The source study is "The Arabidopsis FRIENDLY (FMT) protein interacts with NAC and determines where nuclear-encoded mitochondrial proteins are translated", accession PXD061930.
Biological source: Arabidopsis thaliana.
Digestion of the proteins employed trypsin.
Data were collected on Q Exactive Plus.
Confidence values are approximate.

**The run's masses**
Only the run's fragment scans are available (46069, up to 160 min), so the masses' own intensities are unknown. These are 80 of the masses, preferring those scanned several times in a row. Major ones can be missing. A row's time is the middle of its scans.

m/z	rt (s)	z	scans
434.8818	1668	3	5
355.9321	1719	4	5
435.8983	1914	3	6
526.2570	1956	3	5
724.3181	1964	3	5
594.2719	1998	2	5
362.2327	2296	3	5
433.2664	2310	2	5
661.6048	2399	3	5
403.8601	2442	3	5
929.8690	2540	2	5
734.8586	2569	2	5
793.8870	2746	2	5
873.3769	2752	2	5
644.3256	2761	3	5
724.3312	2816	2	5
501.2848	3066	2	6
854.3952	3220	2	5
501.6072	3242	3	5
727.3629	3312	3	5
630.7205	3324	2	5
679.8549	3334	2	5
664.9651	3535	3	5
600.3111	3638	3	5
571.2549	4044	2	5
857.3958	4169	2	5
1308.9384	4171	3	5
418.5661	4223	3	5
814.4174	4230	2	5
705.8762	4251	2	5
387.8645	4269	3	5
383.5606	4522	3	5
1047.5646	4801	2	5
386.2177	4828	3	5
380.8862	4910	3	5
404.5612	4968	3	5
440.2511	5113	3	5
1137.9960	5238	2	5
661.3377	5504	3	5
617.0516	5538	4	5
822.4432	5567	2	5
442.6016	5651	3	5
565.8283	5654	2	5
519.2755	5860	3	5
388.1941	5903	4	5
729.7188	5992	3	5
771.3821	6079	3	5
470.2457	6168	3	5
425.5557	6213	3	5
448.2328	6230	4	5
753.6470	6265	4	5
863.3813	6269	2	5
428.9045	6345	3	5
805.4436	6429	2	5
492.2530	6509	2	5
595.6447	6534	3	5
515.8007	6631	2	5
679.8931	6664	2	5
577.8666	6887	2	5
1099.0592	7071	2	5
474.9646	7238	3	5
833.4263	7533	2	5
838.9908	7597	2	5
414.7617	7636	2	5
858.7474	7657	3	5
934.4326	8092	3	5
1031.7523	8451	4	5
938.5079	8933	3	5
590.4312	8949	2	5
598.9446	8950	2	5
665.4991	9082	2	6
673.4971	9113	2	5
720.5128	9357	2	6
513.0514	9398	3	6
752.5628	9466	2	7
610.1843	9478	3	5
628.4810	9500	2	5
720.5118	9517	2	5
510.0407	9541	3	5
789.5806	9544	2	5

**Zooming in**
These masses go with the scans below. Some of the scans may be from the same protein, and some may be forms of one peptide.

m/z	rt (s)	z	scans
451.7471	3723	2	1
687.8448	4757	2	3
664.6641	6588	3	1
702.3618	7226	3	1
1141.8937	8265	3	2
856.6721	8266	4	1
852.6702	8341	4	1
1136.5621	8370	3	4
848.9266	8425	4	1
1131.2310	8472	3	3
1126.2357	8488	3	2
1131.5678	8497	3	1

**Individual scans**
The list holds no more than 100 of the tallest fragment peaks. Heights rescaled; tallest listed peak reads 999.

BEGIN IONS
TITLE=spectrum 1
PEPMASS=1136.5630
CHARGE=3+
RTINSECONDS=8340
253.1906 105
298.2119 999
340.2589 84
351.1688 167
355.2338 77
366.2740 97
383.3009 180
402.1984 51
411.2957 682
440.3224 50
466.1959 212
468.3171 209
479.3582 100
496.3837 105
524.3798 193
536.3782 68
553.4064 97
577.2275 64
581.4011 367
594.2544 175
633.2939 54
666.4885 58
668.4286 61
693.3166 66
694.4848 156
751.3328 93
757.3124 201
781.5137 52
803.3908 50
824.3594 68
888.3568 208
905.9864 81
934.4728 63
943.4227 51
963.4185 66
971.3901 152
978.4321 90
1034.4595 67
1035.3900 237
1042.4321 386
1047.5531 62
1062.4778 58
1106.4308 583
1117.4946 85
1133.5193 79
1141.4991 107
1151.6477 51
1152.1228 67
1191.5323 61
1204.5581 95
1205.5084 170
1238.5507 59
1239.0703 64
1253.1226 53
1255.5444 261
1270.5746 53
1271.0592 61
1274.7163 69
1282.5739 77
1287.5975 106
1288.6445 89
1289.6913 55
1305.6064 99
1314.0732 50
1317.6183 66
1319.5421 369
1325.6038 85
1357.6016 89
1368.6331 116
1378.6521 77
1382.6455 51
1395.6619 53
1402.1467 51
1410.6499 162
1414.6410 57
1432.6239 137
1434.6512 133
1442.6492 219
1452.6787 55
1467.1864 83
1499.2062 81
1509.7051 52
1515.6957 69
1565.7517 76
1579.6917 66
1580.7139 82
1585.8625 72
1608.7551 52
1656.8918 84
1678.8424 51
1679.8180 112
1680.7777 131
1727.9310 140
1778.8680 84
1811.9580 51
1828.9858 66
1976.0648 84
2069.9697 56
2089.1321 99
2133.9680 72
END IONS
Best candidate: ALLLLGLSSGPDHPDVAATFINVAM[Oxidation]MYQDM[Oxidation]GK, 0.95
Identified fragments: 351.17 [y3 +M[Oxidation]GK]; 466.20 [y4 +D]; 594.25 [y5 +Q]; 757.31 [y6 +Y]; 888.36 [y7 +M]; 1035.39 [y8 +M[Oxidation]]; 1106.43 [y9 +A]; 1205.51 [y10 +V]; 1319.54 [y11 +N]; 1432.62 [y12 +I]; 1579.69 [y13 +F]; 2133.97 [y19]; 1270.57 [y23++]; 1314.07 [y24++ +S]; 1357.60 [y25++ +S]; 1442.65 [y27++ +GL]; 298.21 [b3 +ALL]; 411.30 [b4 +L]; 524.38 [b5 +L]; 581.40 [b6 +G]; 694.48 [b7 +L]; 781.51 [b8 +S]; 1274.72 [b13]; 1585.86 [b16 +PDV]; 1656.89 [b17 +A]; 1727.93 [b18 +A]; 1828.99 [b19 +T]; 2089.13 [b21 +FI]; 402.20 [y4-CH4SO]; 577.23 [y5-NH3]; 693.32 [y6-CH4SO]; 824.36 [y7-CH4SO]; 971.39 [y8-CH4SO]; 1042.43 [y9-CH4SO]; 1141.50 [y10-CH4SO]; 1255.54 [y11-CH4SO]; 1368.63 [y12-CH4SO]; 1515.70 [y13-CH4SO]; 2069.97 [y19-CH4SO]; 1325.60 [y25-CH4SO++]; 1410.65 [y27-CH4SO++]; 905.99 [b19-H2O++]; 383.30 [a4]; 496.38 [a5]; 553.41 [a6]; 666.49 [a7]; 340.26 [internal LLL]

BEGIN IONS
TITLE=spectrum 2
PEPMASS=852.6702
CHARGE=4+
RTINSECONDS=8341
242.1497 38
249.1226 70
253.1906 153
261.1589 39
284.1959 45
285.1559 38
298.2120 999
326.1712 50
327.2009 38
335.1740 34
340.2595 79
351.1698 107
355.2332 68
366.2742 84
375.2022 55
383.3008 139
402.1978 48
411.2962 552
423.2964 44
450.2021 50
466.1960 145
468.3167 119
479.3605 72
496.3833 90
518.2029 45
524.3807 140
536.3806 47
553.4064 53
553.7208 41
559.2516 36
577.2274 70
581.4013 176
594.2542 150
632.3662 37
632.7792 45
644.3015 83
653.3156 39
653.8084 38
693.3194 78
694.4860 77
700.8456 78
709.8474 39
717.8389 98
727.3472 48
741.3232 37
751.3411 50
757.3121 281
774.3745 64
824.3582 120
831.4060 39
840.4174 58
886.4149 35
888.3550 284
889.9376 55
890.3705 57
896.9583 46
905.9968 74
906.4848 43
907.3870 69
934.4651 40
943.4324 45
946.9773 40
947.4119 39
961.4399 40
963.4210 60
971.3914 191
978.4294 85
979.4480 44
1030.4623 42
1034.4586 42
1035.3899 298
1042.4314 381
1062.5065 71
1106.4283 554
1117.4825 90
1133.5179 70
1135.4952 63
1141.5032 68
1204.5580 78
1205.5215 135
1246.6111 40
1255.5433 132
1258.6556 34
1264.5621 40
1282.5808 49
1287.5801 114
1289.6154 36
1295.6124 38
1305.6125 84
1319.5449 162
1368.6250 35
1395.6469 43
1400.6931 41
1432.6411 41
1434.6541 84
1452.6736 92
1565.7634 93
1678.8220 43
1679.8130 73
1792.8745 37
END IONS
The same neutral mass as scan 1, at another charge and at about the same time. The peaks in common include scan 1's y4, y5, y6, y7, y8, y9, y11 and y12.
Best candidate: ALLLLGLSSGPDHPDVAATFINVAM[Oxidation]MYQDM[Oxidation]GK, 0.98
Identified fragments: 351.17 [y3 +M[Oxidation]GK]; 466.20 [y4 +D]; 594.25 [y5 +Q]; 757.31 [y6 +Y]; 888.36 [y7 +M]; 1035.39 [y8 +M[Oxidation]]; 518.20 [y8++]; 1106.43 [y9 +A]; 553.72 [y9++]; 1319.54 [y11 +NV]; 1432.64 [y12 +I]; 961.44 [y17++]; 298.21 [b3 +ALL]; 411.30 [b4 +L]; 524.38 [b5 +L]; 581.40 [b6 +G]; 694.49 [b7 +L]; 402.20 [y4-CH4SO]; 577.23 [y5-NH3]; 693.32 [y6-CH4SO]; 824.36 [y7-CH4SO]; 971.39 [y8-CH4SO]; 1042.43 [y9-CH4SO]; 1141.50 [y10-CH4SO]; 1255.54 [y11-CH4SO]; 1368.63 [y12-CH4SO]; 906.00 [b19-H2O++]; 383.30 [a4]; 496.38 [a5]; 553.41 [a6]; 242.15 [internal VAA]; 249.12 [internal TF]; 261.16 [internal FI]; 284.20 [internal LLG]; 285.16 [internal NVA]; 327.20 [internal INV]; 340.26 [internal LLL]; 375.20 [internal FIN]

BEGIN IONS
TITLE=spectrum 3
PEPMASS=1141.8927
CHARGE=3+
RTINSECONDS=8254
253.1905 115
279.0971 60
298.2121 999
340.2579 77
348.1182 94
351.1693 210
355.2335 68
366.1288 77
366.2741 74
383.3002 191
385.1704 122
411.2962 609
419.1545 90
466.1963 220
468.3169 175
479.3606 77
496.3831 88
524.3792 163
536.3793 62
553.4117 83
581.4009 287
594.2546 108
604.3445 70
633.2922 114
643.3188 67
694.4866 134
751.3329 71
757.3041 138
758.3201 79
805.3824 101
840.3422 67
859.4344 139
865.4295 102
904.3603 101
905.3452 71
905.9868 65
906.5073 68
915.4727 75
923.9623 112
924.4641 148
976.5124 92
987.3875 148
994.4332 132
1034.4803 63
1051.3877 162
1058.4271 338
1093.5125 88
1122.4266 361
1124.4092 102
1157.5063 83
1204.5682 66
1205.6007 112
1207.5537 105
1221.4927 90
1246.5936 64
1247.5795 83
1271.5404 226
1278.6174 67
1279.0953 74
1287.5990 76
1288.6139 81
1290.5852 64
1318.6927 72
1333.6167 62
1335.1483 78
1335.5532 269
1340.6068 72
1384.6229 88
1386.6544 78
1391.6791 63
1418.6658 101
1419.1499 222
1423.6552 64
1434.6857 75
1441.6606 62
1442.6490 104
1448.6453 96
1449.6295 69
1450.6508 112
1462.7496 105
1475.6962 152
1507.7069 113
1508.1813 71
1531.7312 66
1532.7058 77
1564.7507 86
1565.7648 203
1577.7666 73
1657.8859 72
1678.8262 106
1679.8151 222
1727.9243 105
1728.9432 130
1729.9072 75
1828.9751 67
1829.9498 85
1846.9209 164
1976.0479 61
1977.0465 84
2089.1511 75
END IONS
Relative to scan 1, the neutral mass is about 15.99 Da heavier. Recurring here: that scan's b5, b6, b7, b18, b19, y3, y4 and y5. Shifted by that mass, divided by the ion's charge: scan 1's y8 to 1051.39, y9 to 1122.43, y10 to 1221.49, y27++ to 1450.65.
Best candidate: ALLLLGLSSGPDHPDVAATFINVAMM[Dioxidation]YQDM[Oxidation]GK, 0.65; ALLLLGLSSGPDHPDVAATFINVAM[Dioxidation]MYQDM[Oxidation]GK, 0.25
Localization is not certain.
Identified fragments (top candidate): 351.17 [y3 +M[Oxidation]GK]; 466.20 [y4 +D]; 594.25 [y5 +Q]; 1051.39 [y8 +MM[Dioxidation]Y]; 1122.43 [y9 +A]; 1221.49 [y10 +V]; 1450.65 [y27++]; 298.21 [b3 +ALL]; 411.30 [b4 +L]; 524.38 [b5 +L]; 581.40 [b6 +G]; 694.49 [b7 +L]; 1727.92 [b18]; 1828.98 [b19 +T]; 1976.05 [b20 +F]; 987.39 [y8-CH4SO]; 1058.43 [y9-CH4SO]; 1271.54 [y11-CH4SO]; 1384.62 [y12-CH4SO]; 905.99 [b19-H2O++]; 383.30 [a4]; 496.38 [a5]; 340.26 [internal LLL]; 1977.05 [b20 iso1]

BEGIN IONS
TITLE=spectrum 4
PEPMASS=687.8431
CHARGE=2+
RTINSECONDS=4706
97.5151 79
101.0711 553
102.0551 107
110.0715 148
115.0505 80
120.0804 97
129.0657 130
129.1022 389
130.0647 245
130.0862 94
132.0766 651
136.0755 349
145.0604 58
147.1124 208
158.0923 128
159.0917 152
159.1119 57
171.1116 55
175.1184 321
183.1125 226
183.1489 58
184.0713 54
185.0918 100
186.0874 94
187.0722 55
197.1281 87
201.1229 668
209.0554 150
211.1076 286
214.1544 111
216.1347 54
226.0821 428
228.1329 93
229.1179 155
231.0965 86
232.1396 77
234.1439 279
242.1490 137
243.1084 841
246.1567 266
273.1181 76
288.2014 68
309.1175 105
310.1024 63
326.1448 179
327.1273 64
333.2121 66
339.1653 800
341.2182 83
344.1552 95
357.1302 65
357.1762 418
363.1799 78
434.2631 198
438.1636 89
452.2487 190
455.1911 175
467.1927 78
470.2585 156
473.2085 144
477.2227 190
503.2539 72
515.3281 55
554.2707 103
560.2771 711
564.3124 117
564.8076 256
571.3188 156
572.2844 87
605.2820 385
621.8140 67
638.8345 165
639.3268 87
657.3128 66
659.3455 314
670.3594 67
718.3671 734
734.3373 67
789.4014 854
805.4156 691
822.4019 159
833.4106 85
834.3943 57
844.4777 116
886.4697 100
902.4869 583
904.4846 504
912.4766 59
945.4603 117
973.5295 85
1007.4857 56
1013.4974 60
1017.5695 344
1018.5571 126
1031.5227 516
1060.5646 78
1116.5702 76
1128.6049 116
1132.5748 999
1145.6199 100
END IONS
Best candidate: NQTELALQNMGR, 0.99
Identified fragments: 175.12 [y1 +R]; 232.14 [y2 +G]; 363.18 [y3 +M]; 477.22 [y4 +N]; 605.28 [y5 +Q]; 718.37 [y6 +L]; 789.40 [y7 +A]; 902.49 [y8 +L]; 1031.52 [y9 +E]; 1132.57 [y10 +T]; 243.11 [b2 +NQ]; 344.16 [b3 +T]; 657.31 [b6 +ELA]; 158.09 [y1-NH3]; 621.81 [y11-H2O++]; 226.08 [b2-NH3]; 326.14 [b3-H2O]; 327.13 [b3-NH3]; 455.19 [b4-H2O]; 101.07 [Q immonium]; 102.06 [E immonium]

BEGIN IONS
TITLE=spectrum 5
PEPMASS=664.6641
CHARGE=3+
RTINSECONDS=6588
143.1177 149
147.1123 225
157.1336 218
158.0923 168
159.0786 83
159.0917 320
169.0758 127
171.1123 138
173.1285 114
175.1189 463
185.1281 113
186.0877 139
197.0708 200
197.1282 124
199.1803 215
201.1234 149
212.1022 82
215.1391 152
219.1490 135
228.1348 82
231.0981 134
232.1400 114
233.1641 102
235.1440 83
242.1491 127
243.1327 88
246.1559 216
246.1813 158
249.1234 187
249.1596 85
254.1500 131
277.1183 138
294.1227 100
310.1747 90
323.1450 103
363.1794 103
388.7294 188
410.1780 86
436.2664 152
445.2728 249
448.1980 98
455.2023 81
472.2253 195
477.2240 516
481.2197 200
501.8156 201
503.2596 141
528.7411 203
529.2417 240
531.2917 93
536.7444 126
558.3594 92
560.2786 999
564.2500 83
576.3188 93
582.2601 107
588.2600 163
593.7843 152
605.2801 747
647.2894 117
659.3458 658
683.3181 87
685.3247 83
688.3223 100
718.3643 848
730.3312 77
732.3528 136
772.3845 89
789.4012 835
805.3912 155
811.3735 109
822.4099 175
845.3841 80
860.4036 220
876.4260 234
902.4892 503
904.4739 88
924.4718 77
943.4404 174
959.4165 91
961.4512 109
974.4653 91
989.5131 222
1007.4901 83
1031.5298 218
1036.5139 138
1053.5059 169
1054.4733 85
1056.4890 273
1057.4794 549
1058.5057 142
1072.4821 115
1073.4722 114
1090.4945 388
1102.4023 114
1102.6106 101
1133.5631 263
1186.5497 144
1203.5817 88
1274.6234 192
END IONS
Against scan 4, the neutral mass is about 617.30 Da heavier. Shared peaks include that scan's y2, y3, y4, y5, y6, y7, y8 and y9. Moved by the same mass: scan 4's b2 to 860.40 (b7 here), b3 to 961.45 (b8 here), b6 to 1274.62 (b11 here).
Best candidate: FYHGLNQTELALQNMGR, 0.99
Identified fragments: 175.12 [y1 +R]; 232.14 [y2 +G]; 363.18 [y3 +M]; 477.22 [y4 +N]; 605.28 [y5 +Q]; 718.36 [y6 +L]; 789.40 [y7 +A]; 902.49 [y8 +L]; 1031.53 [y9 +E]; 448.20 [b3 +FYH]; 732.35 [b6 +GLN]; 860.40 [b7 +Q]; 961.45 [b8 +T]; 1090.49 [b9 +E]; 1203.58 [b10 +L]; 1274.62 [b11 +A]; 158.09 [y1-NH3]; 588.26 [y5-NH3]; 772.38 [y7-NH3]; 943.44 [b8-H2O]; 472.23 [b8-H2O++]; 1072.48 [b9-H2O]; 1073.47 [b9-NH3]; 536.74 [b9-H2O++]; 1186.55 [b10-NH3]; 593.78 [b10-NH3++]

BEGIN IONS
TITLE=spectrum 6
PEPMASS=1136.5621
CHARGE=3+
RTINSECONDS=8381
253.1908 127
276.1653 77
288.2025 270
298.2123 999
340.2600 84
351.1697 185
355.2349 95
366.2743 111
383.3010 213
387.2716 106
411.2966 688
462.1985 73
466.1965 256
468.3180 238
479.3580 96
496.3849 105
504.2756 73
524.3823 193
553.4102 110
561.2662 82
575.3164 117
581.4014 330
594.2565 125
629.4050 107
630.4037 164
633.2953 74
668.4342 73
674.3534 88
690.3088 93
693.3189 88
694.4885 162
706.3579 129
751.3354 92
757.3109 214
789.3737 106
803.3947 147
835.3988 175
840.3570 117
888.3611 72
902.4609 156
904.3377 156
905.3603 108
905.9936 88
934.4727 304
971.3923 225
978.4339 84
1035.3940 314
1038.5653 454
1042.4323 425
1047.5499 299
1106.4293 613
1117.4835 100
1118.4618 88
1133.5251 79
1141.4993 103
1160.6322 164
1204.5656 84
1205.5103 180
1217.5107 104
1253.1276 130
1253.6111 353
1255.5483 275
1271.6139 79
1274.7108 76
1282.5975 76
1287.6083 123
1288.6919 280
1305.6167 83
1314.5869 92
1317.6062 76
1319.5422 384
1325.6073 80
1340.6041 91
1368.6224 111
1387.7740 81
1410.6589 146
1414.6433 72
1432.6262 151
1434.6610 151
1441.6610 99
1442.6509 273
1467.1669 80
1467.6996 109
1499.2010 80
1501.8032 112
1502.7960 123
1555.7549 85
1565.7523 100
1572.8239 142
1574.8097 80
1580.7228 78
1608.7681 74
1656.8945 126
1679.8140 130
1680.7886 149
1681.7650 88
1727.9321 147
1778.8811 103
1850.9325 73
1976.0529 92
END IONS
The same precursor as scan 1. Shared peaks include that scan's y5, y7, y8, y9, y10, y11, y12 and y27++.
Best candidate: ALLLLGLSSGPDHPDVAATFINVAM[Oxidation]MYQDM[Oxidation]GK, 0.60; ALLLLGLSSGPDHPDVAATFINVAMM[Oxidation]YQDM[Oxidation]GK, 0.40
Localization is not certain.
Identified fragments (top candidate): 351.17 [y3 +M[Oxidation]GK]; 466.20 [y4 +D]; 594.26 [y5 +Q]; 888.36 [y7 +MY]; 1035.39 [y8 +M[Oxidation]]; 1106.43 [y9 +A]; 1205.51 [y10 +V]; 1319.54 [y11 +N]; 1432.63 [y12 +I]; 1442.65 [y27++]; 1499.20 [y28++ +L]; 298.21 [b3 +ALL]; 411.30 [b4 +L]; 524.38 [b5 +L]; 581.40 [b6 +G]; 694.49 [b7 +L]; 1274.71 [b13]; 1656.89 [b17]; 1727.93 [b18 +A]; 1976.05 [b20 +TF]; 693.32 [y6-CH4SO]; 971.39 [y8-CH4SO]; 1042.43 [y9-CH4SO]; 1141.50 [y10-CH4SO]; 1255.55 [y11-CH4SO]; 1368.62 [y12-CH4SO]; 1410.66 [y27-CH4SO++]; 905.99 [b19-H2O++]; 383.30 [a4]; 496.38 [a5]; 553.41 [a6]; 340.26 [internal LLL]

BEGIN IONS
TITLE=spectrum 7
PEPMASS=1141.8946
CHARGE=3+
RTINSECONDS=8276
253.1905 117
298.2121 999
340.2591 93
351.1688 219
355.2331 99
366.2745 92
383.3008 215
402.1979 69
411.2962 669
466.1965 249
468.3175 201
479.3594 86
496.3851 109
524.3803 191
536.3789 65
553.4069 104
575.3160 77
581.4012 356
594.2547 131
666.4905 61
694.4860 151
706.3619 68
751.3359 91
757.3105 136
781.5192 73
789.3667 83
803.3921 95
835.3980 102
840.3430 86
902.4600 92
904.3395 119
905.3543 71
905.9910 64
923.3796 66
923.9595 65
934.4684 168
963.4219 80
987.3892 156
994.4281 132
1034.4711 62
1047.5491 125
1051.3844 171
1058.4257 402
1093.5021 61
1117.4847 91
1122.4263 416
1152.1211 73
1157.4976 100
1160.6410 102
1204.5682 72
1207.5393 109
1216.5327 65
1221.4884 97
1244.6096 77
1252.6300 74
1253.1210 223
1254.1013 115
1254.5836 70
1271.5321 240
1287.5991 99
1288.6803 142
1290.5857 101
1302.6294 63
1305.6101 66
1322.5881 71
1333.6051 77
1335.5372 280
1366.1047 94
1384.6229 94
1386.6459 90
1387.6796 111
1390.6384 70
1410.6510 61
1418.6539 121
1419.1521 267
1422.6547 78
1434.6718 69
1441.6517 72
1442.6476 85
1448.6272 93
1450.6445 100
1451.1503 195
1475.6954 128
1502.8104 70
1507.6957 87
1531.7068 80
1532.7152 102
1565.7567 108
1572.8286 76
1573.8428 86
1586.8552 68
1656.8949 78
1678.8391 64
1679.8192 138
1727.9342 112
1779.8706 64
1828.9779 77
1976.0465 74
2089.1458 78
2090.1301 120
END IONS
Against scan 1, this peptide measures about 15.99 Da heavier. Recurring here: scan 1's b17, b18, b19, b21, y3, y4, y5 and y6. Moved by the same mass: that scan's y8 to 1051.38, y9 to 1122.43, y10 to 1221.49, y11 to 1335.54, y12 to 1448.63.
Best candidate: ALLLLGLSSGPDHPDVAATFINVAMM[Dioxidation]YQDM[Oxidation]GK, 0.60; ALLLLGLSSGPDHPDVAATFINVAM[Dioxidation]MYQDM[Oxidation]GK, 0.30
Localization is not certain.
Identified fragments (top candidate): 351.17 [y3 +M[Oxidation]GK]; 466.20 [y4 +D]; 594.25 [y5 +Q]; 757.31 [y6 +Y]; 1051.38 [y8 +MM[Dioxidation]]; 1122.43 [y9 +A]; 1221.49 [y10 +V]; 1335.54 [y11 +N]; 1448.63 [y12 +I]; 1450.64 [y27++]; 298.21 [b3 +ALL]; 411.30 [b4 +L]; 524.38 [b5 +L]; 581.40 [b6 +G]; 694.49 [b7 +L]; 781.52 [b8 +S]; 1656.89 [b17]; 1727.93 [b18 +A]; 1828.98 [b19 +T]; 1976.05 [b20 +F]; 2089.15 [b21 +I]; 402.20 [y4-CH4SO]; 987.39 [y8-CH4SO]; 1058.43 [y9-CH4SO]; 1157.50 [y10-CH4SO]; 1271.53 [y11-CH4SO]; 1384.62 [y12-CH4SO]; 1418.65 [y27-CH4SO++]; 1441.65 [y27-H2O++]; 905.99 [b19-H2O++]; 383.30 [a4]; 496.39 [a5]; 553.41 [a6]; 666.49 [a7]; 340.26 [internal LLL]; 1419.15 [y27-CH4SO++ iso1]; 1451.15 [y27++ iso1]

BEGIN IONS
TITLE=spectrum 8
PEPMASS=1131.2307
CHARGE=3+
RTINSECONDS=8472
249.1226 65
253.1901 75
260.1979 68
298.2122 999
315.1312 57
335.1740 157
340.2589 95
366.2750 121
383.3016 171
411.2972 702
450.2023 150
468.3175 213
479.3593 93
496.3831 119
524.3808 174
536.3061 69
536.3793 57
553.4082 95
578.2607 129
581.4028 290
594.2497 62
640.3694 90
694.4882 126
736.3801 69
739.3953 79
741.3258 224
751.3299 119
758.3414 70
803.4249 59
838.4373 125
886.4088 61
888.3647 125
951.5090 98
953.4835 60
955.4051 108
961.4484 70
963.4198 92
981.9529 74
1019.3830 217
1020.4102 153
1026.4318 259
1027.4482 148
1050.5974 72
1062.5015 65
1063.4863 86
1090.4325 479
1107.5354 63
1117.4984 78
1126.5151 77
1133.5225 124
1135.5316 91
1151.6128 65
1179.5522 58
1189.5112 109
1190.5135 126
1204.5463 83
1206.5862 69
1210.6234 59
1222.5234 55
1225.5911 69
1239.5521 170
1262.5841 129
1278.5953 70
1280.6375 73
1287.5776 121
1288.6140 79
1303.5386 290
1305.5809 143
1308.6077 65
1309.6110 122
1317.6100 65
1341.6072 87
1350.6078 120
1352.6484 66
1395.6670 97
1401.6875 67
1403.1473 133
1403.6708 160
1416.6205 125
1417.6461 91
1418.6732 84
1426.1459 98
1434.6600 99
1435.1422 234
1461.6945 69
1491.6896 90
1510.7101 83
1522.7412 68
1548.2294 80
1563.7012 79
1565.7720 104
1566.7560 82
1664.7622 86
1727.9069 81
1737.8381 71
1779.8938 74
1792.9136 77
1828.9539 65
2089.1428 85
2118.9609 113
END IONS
Compared with scan 2, the neutral mass is about 15.98 Da lighter. The peaks in common include scan 2's b3, b4, b5, b6, b7 and y7. Moved by the same mass: that scan's y5 to 578.26, y6 to 741.33, y9 to 1090.43, y11 to 1303.54.
Best candidate: ALLLLGLSSGPDHPDVAATFINVAMM[Oxidation]YQDMGK, 0.95
Identified fragments: 335.17 [y3 +MGK]; 450.20 [y4 +D]; 578.26 [y5 +Q]; 741.33 [y6 +Y]; 888.36 [y7 +M[Oxidation]]; 1019.38 [y8 +M]; 1090.43 [y9 +A]; 1189.51 [y10 +V]; 1303.54 [y11 +N]; 1416.62 [y12 +I]; 1563.70 [y13 +F]; 1664.76 [y14 +T]; 1262.58 [y23++]; 1434.66 [y27++]; 298.21 [b3 +ALL]; 411.30 [b4 +L]; 524.38 [b5 +L]; 581.40 [b6 +G]; 694.49 [b7 +L]; 1727.91 [b18]; 1828.95 [b19 +T]; 2089.14 [b21 +FI]; 1151.61 [b23++ +NV]; 955.41 [y8-CH4SO]; 1239.55 [y11-CH4SO]; 1426.15 [y27-NH3++]; 383.30 [a4]; 496.38 [a5]; 553.41 [a6]; 249.12 [internal TF]; 340.26 [internal LLL]; 1190.51 [y10 iso1]

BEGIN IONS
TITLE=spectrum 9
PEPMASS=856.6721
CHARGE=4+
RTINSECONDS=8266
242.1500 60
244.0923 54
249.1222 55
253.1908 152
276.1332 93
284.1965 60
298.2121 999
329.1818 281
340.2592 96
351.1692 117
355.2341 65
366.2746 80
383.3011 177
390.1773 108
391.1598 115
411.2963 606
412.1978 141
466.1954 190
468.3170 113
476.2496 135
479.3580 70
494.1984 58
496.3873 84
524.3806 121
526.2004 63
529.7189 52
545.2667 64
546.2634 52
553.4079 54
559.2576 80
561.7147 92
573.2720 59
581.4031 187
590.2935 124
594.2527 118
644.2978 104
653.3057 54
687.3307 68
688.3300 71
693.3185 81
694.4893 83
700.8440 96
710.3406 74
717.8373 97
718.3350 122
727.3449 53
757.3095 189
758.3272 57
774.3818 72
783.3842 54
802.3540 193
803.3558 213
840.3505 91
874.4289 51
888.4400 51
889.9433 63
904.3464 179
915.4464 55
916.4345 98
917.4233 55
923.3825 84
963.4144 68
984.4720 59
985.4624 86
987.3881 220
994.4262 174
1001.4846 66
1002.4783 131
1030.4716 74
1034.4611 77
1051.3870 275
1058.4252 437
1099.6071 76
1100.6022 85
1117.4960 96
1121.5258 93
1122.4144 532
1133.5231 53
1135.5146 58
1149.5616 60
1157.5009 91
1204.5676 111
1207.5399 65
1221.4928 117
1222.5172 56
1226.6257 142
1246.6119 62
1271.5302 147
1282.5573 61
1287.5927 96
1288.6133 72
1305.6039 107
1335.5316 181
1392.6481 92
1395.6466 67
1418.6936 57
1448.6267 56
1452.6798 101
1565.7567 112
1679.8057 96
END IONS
Best candidate: ALLLLGLSSGPDHPDVAATFINVAMM[Dioxidation]YQDM[Oxidation]GK, 0.20; ALLLLGLSSGPDHPDVAATFINVAM[Dioxidation]MYQDM[Oxidation]GK, 0.15
Localization is not certain.
Identified fragments (top candidate): 351.17 [y3 +M[Oxidation]GK]; 466.20 [y4 +D]; 594.25 [y5 +Q]; 757.31 [y6 +Y]; 1051.39 [y8 +MM[Dioxidation]]; 526.20 [y8++]; 1122.41 [y9 +A]; 561.71 [y9++]; 1221.49 [y10 +V]; 1335.53 [y11 +N]; 1448.63 [y12 +I]; 298.21 [b3 +ALL]; 411.30 [b4 +L]; 524.38 [b5 +L]; 581.40 [b6 +G]; 694.49 [b7 +L]; 693.32 [y6-CH4SO]; 987.39 [y8-CH4SO]; 494.20 [y8-CH4SO++]; 1058.43 [y9-CH4SO]; 529.72 [y9-CH4SO++]; 1157.50 [y10-CH4SO]; 1271.53 [y11-CH4SO]; 840.35 [y14-NH3++]; 1135.51 [y20-NH3++]; 383.30 [a4]; 496.39 [a5]; 553.41 [a6]; 242.15 [internal VAA]; 284.20 [internal LLG]; 340.26 [internal LLL]; 476.25 [internal TFIN]

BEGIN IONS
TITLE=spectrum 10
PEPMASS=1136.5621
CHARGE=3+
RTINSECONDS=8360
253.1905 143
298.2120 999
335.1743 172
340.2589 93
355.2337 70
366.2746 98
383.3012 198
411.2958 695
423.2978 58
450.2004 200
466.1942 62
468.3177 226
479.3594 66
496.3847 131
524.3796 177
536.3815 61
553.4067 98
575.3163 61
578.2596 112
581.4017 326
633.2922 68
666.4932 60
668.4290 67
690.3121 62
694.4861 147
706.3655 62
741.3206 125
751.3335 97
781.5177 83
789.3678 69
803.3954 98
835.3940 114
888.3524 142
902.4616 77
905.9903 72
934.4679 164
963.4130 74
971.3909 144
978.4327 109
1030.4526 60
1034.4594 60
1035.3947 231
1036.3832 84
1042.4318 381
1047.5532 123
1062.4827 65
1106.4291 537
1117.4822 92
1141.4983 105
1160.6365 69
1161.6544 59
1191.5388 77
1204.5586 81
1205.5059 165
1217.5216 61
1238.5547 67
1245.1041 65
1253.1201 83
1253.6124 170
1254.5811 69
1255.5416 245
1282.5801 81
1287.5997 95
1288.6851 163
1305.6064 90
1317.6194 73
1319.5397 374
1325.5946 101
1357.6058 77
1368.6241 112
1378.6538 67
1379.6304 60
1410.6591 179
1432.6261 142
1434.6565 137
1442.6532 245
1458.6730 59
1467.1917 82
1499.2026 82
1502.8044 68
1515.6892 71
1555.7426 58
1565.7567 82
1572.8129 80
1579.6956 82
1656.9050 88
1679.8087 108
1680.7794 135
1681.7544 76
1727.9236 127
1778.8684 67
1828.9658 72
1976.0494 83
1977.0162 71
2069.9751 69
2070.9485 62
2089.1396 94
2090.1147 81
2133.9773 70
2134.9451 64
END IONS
Same precursor as scan 1 and at about the same time. A modification may sit on another residue here, which would move the fragments between the two sites. Recurring here: that scan's y9, y10, y11, y12, y13, y19, y25++ and y27++.
Best candidate: ALLLLGLSSGPDHPDVAATFINVAM[Oxidation]M[Oxidation]YQDMGK, 0.99
Identified fragments: 335.17 [y3 +MGK]; 450.20 [y4 +D]; 578.26 [y5 +Q]; 741.32 [y6 +Y]; 888.35 [y7 +M[Oxidation]]; 1035.39 [y8 +M[Oxidation]]; 1106.43 [y9 +A]; 1205.51 [y10 +V]; 1319.54 [y11 +N]; 1432.63 [y12 +I]; 1579.70 [y13 +F]; 2133.98 [y19]; 1357.61 [y25++]; 1442.65 [y27++ +GL]; 1499.20 [y28++ +L]; 1555.74 [y29++ +L]; 298.21 [b3 +ALL]; 411.30 [b4 +L]; 524.38 [b5 +L]; 581.40 [b6 +G]; 694.49 [b7 +L]; 781.52 [b8 +S]; 1656.91 [b17]; 1727.92 [b18 +A]; 1828.97 [b19 +T]; 1976.05 [b20 +F]; 2089.14 [b21 +I]; 971.39 [y8-CH4SO]; 1042.43 [y9-CH4SO]; 1141.50 [y10-CH4SO]; 1255.54 [y11-CH4SO]; 1368.62 [y12-CH4SO]; 1515.69 [y13-CH4SO]; 2069.98 [y19-CH4SO]; 1325.59 [y25-CH4SO++]; 1410.66 [y27-CH4SO++]; 1467.19 [y28-CH4SO++]; 905.99 [b19-H2O++]; 383.30 [a4]; 496.38 [a5]; 553.41 [a6]; 666.49 [a7]; 340.26 [internal LLL]

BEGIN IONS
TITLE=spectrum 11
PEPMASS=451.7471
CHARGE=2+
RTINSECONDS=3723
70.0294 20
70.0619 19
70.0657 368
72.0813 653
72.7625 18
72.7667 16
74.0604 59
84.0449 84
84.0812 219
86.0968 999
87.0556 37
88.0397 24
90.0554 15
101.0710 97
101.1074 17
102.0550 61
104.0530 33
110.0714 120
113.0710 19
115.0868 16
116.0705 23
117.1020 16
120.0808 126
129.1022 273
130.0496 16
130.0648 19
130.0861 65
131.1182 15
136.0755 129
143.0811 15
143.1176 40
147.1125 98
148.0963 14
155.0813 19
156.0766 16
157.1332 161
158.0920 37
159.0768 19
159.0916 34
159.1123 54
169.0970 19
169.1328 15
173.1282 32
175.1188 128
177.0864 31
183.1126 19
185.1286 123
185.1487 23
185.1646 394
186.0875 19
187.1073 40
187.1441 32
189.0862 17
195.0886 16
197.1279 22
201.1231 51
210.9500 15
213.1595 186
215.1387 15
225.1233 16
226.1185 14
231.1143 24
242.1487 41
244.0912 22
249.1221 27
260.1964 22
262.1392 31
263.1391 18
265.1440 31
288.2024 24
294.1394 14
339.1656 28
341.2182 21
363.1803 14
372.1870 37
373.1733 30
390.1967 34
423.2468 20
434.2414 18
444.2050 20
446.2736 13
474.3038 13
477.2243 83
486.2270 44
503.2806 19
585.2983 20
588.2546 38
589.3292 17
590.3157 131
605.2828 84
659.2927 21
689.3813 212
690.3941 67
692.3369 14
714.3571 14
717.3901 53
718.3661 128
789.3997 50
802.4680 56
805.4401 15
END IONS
Compared with scan 4, this peptide measures about 472.19 Da lighter. The peaks in common include that scan's y1, y3, y4, y5, y6 and y7.
Best candidate: LALQNMGR, 0.90
Identified fragments: 175.12 [y1 +R]; 363.18 [y3 +MG]; 477.22 [y4 +N]; 605.28 [y5 +Q]; 718.37 [y6 +L]; 789.40 [y7 +A]; 185.13 [b2 +LA]; 158.09 [y1-NH3]; 588.25 [y5-NH3]; 157.13 [a2]; 84.04 [Q-NH3 immonium]; 86.10 [L/I immonium]; 87.06 [N immonium]; 101.07 [Q immonium]; 104.05 [M immonium]

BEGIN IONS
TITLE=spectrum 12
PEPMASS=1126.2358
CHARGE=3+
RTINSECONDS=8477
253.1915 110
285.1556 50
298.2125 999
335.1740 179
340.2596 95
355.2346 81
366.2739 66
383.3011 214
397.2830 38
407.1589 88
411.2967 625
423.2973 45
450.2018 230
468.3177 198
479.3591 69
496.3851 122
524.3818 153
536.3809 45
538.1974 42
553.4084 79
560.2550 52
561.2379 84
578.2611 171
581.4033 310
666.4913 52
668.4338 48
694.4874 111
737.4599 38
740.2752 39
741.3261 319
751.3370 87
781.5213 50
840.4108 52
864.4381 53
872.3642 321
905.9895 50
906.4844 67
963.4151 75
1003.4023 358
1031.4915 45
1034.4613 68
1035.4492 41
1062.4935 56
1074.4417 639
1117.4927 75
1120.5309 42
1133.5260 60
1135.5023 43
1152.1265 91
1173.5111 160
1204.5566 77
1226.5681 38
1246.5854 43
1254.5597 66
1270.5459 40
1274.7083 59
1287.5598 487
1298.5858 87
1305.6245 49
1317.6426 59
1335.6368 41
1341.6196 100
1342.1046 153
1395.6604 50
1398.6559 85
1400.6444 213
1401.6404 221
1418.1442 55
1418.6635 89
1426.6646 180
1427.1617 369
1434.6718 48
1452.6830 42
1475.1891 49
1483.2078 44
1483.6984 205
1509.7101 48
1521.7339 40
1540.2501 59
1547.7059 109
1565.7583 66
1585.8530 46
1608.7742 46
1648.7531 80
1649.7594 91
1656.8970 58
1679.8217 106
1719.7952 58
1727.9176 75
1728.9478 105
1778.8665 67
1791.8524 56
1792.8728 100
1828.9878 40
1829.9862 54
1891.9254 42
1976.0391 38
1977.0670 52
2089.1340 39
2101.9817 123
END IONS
Best candidate: ALLLLGLSSGPDHPDVAATFINVAMMYQDMGK isolated at M+1, 0.99
Identified fragments: 335.17 [y3 +MGK]; 450.20 [y4 +D]; 578.26 [y5 +Q]; 741.33 [y6 +Y]; 872.36 [y7 +M]; 1003.40 [y8 +M]; 1074.44 [y9 +A]; 1173.51 [y10 +V]; 1287.56 [y11 +N]; 1400.64 [y12 +I]; 1547.71 [y13 +F]; 1648.75 [y14 +T]; 1719.80 [y15 +A]; 2101.98 [y19]; 1254.56 [y23++]; 1341.62 [y25++ +SS]; 1426.66 [y27++ +GL]; 1483.21 [y28++ +L]; 298.21 [b3 +ALL]; 411.30 [b4 +L]; 524.38 [b5 +L]; 581.40 [b6 +G]; 694.49 [b7 +L]; 781.52 [b8 +S]; 1274.71 [b13]; 1585.85 [b16 +PDV]; 1656.90 [b17 +A]; 1727.92 [b18 +A]; 1828.99 [b19 +T]; 1976.04 [b20 +F]; 2089.13 [b21 +I]; 560.26 [y5-H2O]; 561.24 [y5-NH3]; 1418.14 [y27-NH3++]; 905.99 [b19-H2O++]; 383.30 [a4]; 496.39 [a5]; 553.41 [a6]; 666.49 [a7]; 285.16 [internal NVA]; 340.26 [internal LLL]; 397.28 [internal LLLG]; 407.16 [internal YQD]; 538.20 [internal MYQD]; 906.48 [b19-H2O++ iso1]; 1401.64 [y12 iso1]; 1427.16 [y27++ iso1]; 1483.70 [y28++ iso1]; 1649.76 [y14 iso1]; 1829.99 [b19 iso1]

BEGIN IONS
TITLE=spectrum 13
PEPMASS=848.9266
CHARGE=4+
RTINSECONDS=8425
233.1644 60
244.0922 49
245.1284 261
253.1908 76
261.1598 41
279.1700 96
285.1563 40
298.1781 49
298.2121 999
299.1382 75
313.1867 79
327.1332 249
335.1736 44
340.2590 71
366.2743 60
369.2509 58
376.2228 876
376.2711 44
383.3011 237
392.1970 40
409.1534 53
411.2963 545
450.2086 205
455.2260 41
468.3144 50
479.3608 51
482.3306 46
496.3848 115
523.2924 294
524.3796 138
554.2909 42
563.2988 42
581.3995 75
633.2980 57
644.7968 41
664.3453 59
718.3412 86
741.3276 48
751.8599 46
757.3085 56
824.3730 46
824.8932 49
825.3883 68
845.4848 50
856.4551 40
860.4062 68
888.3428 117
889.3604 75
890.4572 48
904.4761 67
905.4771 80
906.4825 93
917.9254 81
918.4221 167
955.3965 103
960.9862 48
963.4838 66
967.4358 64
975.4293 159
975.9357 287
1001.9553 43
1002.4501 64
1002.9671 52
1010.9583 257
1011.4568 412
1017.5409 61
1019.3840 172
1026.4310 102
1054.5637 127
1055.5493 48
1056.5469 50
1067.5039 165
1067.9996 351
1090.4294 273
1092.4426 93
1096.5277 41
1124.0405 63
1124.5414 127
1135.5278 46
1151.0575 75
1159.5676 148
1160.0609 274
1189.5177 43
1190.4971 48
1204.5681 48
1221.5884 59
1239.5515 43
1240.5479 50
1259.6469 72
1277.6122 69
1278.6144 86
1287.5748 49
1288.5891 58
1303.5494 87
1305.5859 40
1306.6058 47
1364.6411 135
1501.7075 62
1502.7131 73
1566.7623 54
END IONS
Best candidate: ALLLLGLSSGPDHPDVAATFINVAMM[Oxidation]YQDMGK isolated at M+1, 0.70; ALLLLGLSSGPDHPDVAATFINVAM[Oxidation]MYQDMGK isolated at M+1, 0.15
Localization is not certain.
Identified fragments (top candidate): 335.17 [y3 +MGK]; 450.21 [y4 +D]; 741.33 [y6 +YQ]; 888.34 [y7 +M[Oxidation]]; 1019.38 [y8 +M]; 1090.43 [y9 +A]; 1189.52 [y10 +V]; 1303.55 [y11 +N]; 1010.96 [y18++]; 298.21 [b3 +ALL]; 411.30 [b4 +L]; 524.38 [b5 +L]; 581.40 [b6 +G]; 955.40 [y8-CH4SO]; 1026.43 [y9-CH4SO]; 1239.55 [y11-CH4SO]; 824.37 [y14-NH3++]; 1001.96 [y18-H2O++]; 1002.45 [y18-NH3++]; 383.30 [a4]; 496.38 [a5]; 285.16 [internal NVA]; 340.26 [internal LLL]; 1011.46 [y18++ iso1]; 1240.55 [y11-CH4SO iso1]

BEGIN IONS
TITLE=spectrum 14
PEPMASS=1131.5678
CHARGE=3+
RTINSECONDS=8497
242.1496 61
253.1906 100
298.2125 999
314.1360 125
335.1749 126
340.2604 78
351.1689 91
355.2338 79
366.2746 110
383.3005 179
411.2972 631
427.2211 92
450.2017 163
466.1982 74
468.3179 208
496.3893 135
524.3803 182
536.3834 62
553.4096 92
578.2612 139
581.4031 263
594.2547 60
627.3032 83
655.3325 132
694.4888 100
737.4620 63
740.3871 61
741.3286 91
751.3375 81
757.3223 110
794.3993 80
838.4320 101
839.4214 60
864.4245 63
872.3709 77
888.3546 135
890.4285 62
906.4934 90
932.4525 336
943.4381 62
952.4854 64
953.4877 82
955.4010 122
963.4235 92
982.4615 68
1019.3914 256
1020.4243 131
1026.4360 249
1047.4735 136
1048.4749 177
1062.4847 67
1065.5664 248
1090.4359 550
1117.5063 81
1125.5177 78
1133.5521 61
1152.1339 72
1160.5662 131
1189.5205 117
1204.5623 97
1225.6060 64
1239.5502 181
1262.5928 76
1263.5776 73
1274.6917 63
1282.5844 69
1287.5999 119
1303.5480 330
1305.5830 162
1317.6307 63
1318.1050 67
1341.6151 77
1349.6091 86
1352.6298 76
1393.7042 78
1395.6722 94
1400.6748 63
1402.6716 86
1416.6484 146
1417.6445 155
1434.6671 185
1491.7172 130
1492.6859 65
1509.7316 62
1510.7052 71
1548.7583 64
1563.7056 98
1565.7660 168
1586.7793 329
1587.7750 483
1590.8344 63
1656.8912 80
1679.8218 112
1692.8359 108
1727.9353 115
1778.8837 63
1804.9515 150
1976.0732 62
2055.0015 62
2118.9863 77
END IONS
Best candidate: ALLLLGLSSGPDHPDVAATFINVAMM[Oxidation]YQDMGK isolated at M+1, 0.65; ALLLLGLSSGPDHPDVAATFINVAM[Oxidation]MYQDMGK isolated at M+1, 0.20; ALLLLGLSSGPDHPDVAATFINVAMMYQDM[Oxidation]GK isolated at M+1, 0.10
Localization is not certain.
Identified fragments (top candidate): 335.17 [y3 +MGK]; 450.20 [y4 +D]; 578.26 [y5 +Q]; 741.33 [y6 +Y]; 888.35 [y7 +M[Oxidation]]; 1019.39 [y8 +M]; 1090.44 [y9 +A]; 1189.52 [y10 +V]; 1303.55 [y11 +N]; 1416.65 [y12 +I]; 1563.71 [y13 +F]; 1349.61 [y25++]; 1434.67 [y27++ +GL]; 298.21 [b3 +ALL]; 411.30 [b4 +L]; 524.38 [b5 +L]; 581.40 [b6 +G]; 694.49 [b7 +L]; 1656.89 [b17]; 1727.94 [b18 +A]; 1976.07 [b20 +TF]; 955.40 [y8-CH4SO]; 1026.44 [y9-CH4SO]; 1239.55 [y11-CH4SO]; 1352.63 [y12-CH4SO]; 383.30 [a4]; 496.39 [a5]; 553.41 [a6]; 242.15 [internal VAA]; 340.26 [internal LLL]; 1417.64 [y12 iso1]

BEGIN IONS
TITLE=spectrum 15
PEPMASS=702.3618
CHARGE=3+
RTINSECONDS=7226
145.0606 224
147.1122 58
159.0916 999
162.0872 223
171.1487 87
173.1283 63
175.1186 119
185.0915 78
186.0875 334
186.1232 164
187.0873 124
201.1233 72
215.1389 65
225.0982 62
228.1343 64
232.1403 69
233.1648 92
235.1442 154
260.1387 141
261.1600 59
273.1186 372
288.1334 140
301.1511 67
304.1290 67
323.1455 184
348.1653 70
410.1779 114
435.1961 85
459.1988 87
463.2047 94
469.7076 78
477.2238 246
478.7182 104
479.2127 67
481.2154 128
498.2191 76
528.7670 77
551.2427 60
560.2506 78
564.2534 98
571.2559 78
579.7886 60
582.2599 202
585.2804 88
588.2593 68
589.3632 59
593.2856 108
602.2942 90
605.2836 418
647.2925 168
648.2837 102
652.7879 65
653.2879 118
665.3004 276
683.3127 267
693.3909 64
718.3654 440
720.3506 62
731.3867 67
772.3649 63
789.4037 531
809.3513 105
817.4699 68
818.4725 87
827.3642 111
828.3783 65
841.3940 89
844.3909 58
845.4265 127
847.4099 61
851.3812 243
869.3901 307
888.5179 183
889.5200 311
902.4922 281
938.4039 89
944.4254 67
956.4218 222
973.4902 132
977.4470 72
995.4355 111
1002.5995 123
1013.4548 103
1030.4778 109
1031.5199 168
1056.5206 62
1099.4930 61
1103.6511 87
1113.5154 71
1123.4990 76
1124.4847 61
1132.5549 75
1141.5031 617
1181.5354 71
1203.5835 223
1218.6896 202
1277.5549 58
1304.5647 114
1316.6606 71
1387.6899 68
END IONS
Compared with scan 5, the neutral mass is about 113.09 Da heavier. The peaks in common include scan 5's y1, y2, y4, y5, y6, y7, y8 and y9. Moved by the same mass: scan 5's b6 to 845.43 (b7 here), b7 to 973.49 (b8 here), b9 to 1203.58 (b10 here), b10 to 1316.66 (b11 here), b11 to 1387.69 (b12 here).
Best candidate: LFYHGLNQTELALQNMGR, 0.99
Identified fragments: 175.12 [y1 +R]; 232.14 [y2 +G]; 477.22 [y4 +NM]; 605.28 [y5 +Q]; 718.37 [y6 +L]; 789.40 [y7 +A]; 902.49 [y8 +L]; 1031.52 [y9 +E]; 261.16 [b2 +LF]; 731.39 [b6]; 845.43 [b7 +N]; 973.49 [b8 +Q]; 1203.58 [b10 +TE]; 602.29 [b10++]; 1316.66 [b11 +L]; 1387.69 [b12 +A]; 588.26 [y5-NH3]; 1056.52 [b9-H2O]; 528.77 [b9-H2O++]; 593.29 [b10-H2O++]; 233.16 [a2]

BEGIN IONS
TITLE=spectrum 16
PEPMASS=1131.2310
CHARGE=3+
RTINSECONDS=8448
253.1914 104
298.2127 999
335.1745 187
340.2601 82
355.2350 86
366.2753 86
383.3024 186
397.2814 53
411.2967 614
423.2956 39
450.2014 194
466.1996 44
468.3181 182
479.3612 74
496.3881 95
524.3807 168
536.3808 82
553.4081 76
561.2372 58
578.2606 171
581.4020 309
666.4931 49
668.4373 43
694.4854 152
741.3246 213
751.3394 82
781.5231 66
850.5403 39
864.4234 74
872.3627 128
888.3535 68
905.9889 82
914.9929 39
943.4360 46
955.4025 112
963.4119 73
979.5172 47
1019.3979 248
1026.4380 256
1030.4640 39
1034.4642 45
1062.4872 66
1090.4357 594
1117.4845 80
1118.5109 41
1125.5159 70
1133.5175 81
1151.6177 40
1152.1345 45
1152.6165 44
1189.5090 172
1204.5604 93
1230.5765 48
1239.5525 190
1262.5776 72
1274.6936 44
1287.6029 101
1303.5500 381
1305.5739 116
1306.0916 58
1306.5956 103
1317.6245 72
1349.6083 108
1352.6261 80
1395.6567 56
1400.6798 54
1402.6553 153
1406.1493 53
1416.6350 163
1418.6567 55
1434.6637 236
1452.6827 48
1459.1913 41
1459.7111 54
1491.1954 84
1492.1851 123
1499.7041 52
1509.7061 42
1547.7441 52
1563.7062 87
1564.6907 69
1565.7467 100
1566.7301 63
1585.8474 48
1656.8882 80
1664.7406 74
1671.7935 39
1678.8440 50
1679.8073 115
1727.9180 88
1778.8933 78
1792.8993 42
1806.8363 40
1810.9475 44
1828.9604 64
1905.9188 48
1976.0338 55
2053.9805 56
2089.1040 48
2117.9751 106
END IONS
Same precursor as scan 8 and at about the same time. A modification may sit on another residue here, which would move the fragments between the two sites. The peaks in common include scan 8's y9, y10, y11, y12, y13, y14, y23++ and y27++.
Best candidate: ALLLLGLSSGPDHPDVAATFINVAM[Oxidation]MYQDMGK, 0.85; ALLLLGLSSGPDHPDVAATFINVAMM[Oxidation]YQDMGK, 0.15
Localization is not certain.
Identified fragments (top candidate): 335.17 [y3 +MGK]; 450.20 [y4 +D]; 578.26 [y5 +Q]; 741.32 [y6 +Y]; 872.36 [y7 +M]; 1019.40 [y8 +M[Oxidation]]; 1090.44 [y9 +A]; 1189.51 [y10 +V]; 1303.55 [y11 +N]; 1416.64 [y12 +I]; 1563.71 [y13 +F]; 1664.74 [y14 +T]; 1806.84 [y16 +AA]; 1905.92 [y17 +V]; 2117.98 [y19 +PD]; 1262.58 [y23++]; 1306.09 [y24++ +S]; 1349.61 [y25++ +S]; 1406.15 [y26++ +L]; 1434.66 [y27++ +G]; 1491.20 [y28++ +L]; 1547.74 [y29++ +L]; 298.21 [b3 +ALL]; 411.30 [b4 +L]; 524.38 [b5 +L]; 581.40 [b6 +G]; 694.49 [b7 +L]; 781.52 [b8 +S]; 1274.69 [b13]; 1585.85 [b16 +PDV]; 1656.89 [b17 +A]; 1727.92 [b18 +A]; 1828.96 [b19 +T]; 914.99 [b19++]; 1976.03 [b20 +F]; 2089.10 [b21 +I]; 1151.62 [b23++ +NV]; 561.24 [y5-NH3]; 955.40 [y8-CH4SO]; 1026.44 [y9-CH4SO]; 1239.55 [y11-CH4SO]; 1352.63 [y12-CH4SO]; 1499.70 [y13-CH4SO]; 1671.79 [y15-CH4SO]; 2053.98 [y19-CH4SO]; 1230.58 [y23-CH4SO++]; 1402.66 [y27-CH4SO++]; 1459.19 [y28-CH4SO++]; 850.54 [b9-H2O]; 1810.95 [b19-H2O]; 905.99 [b19-H2O++]; 979.52 [b20-H2O++]; 383.30 [a4]; 496.39 [a5]; 553.41 [a6]; 666.49 [a7]; 340.26 [internal LLL]; 397.28 [internal LLLG]; 1306.60 [y24++ iso1]

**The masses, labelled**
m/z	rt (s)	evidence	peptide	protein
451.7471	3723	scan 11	LALQNMGR	FMT
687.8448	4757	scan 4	NQTELALQNMGR	FMT
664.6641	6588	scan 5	FYHGLNQTELALQNMGR	FMT
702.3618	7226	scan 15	LFYHGLNQTELALQNMGR	FMT
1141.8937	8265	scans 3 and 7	ALLLLGLSSGPDHPDVAATFINVAMM[Dioxidation]YQDM[Oxidation]GK (site uncertain)	FMT
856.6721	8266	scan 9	ALLLLGLSSGPDHPDVAATFINVAMM[Dioxidation]YQDM[Oxidation]GK (only a guess)	FMT, if the peptide is right
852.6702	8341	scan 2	ALLLLGLSSGPDHPDVAATFINVAM[Oxidation]MYQDM[Oxidation]GK	FMT
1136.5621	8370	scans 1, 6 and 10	ALLLLGLSSGPDHPDVAATFINVAM[Oxidation]M[Oxidation]YQDMGK	FMT
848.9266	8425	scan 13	ALLLLGLSSGPDHPDVAATFINVAMM[Oxidation]YQDMGK isolated at M+1 (site uncertain)	FMT
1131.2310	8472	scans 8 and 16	ALLLLGLSSGPDHPDVAATFINVAMM[Oxidation]YQDMGK	FMT
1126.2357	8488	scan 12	ALLLLGLSSGPDHPDVAATFINVAMMYQDMGK isolated at M+1	FMT
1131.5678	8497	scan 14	ALLLLGLSSGPDHPDVAATFINVAMM[Oxidation]YQDMGK isolated at M+1 (site uncertain)	FMT

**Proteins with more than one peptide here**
- Scans 1, 2, 3, 4, 5, 6, 7, 8, 10, 11, 12, 13, 14, 15 and 16: 5 peptides of Clustered mitochondria protein (FMT, F4J5S1). These scans cover residues 1117-1166 of its 1407 residues. Scan 9 may belong here too.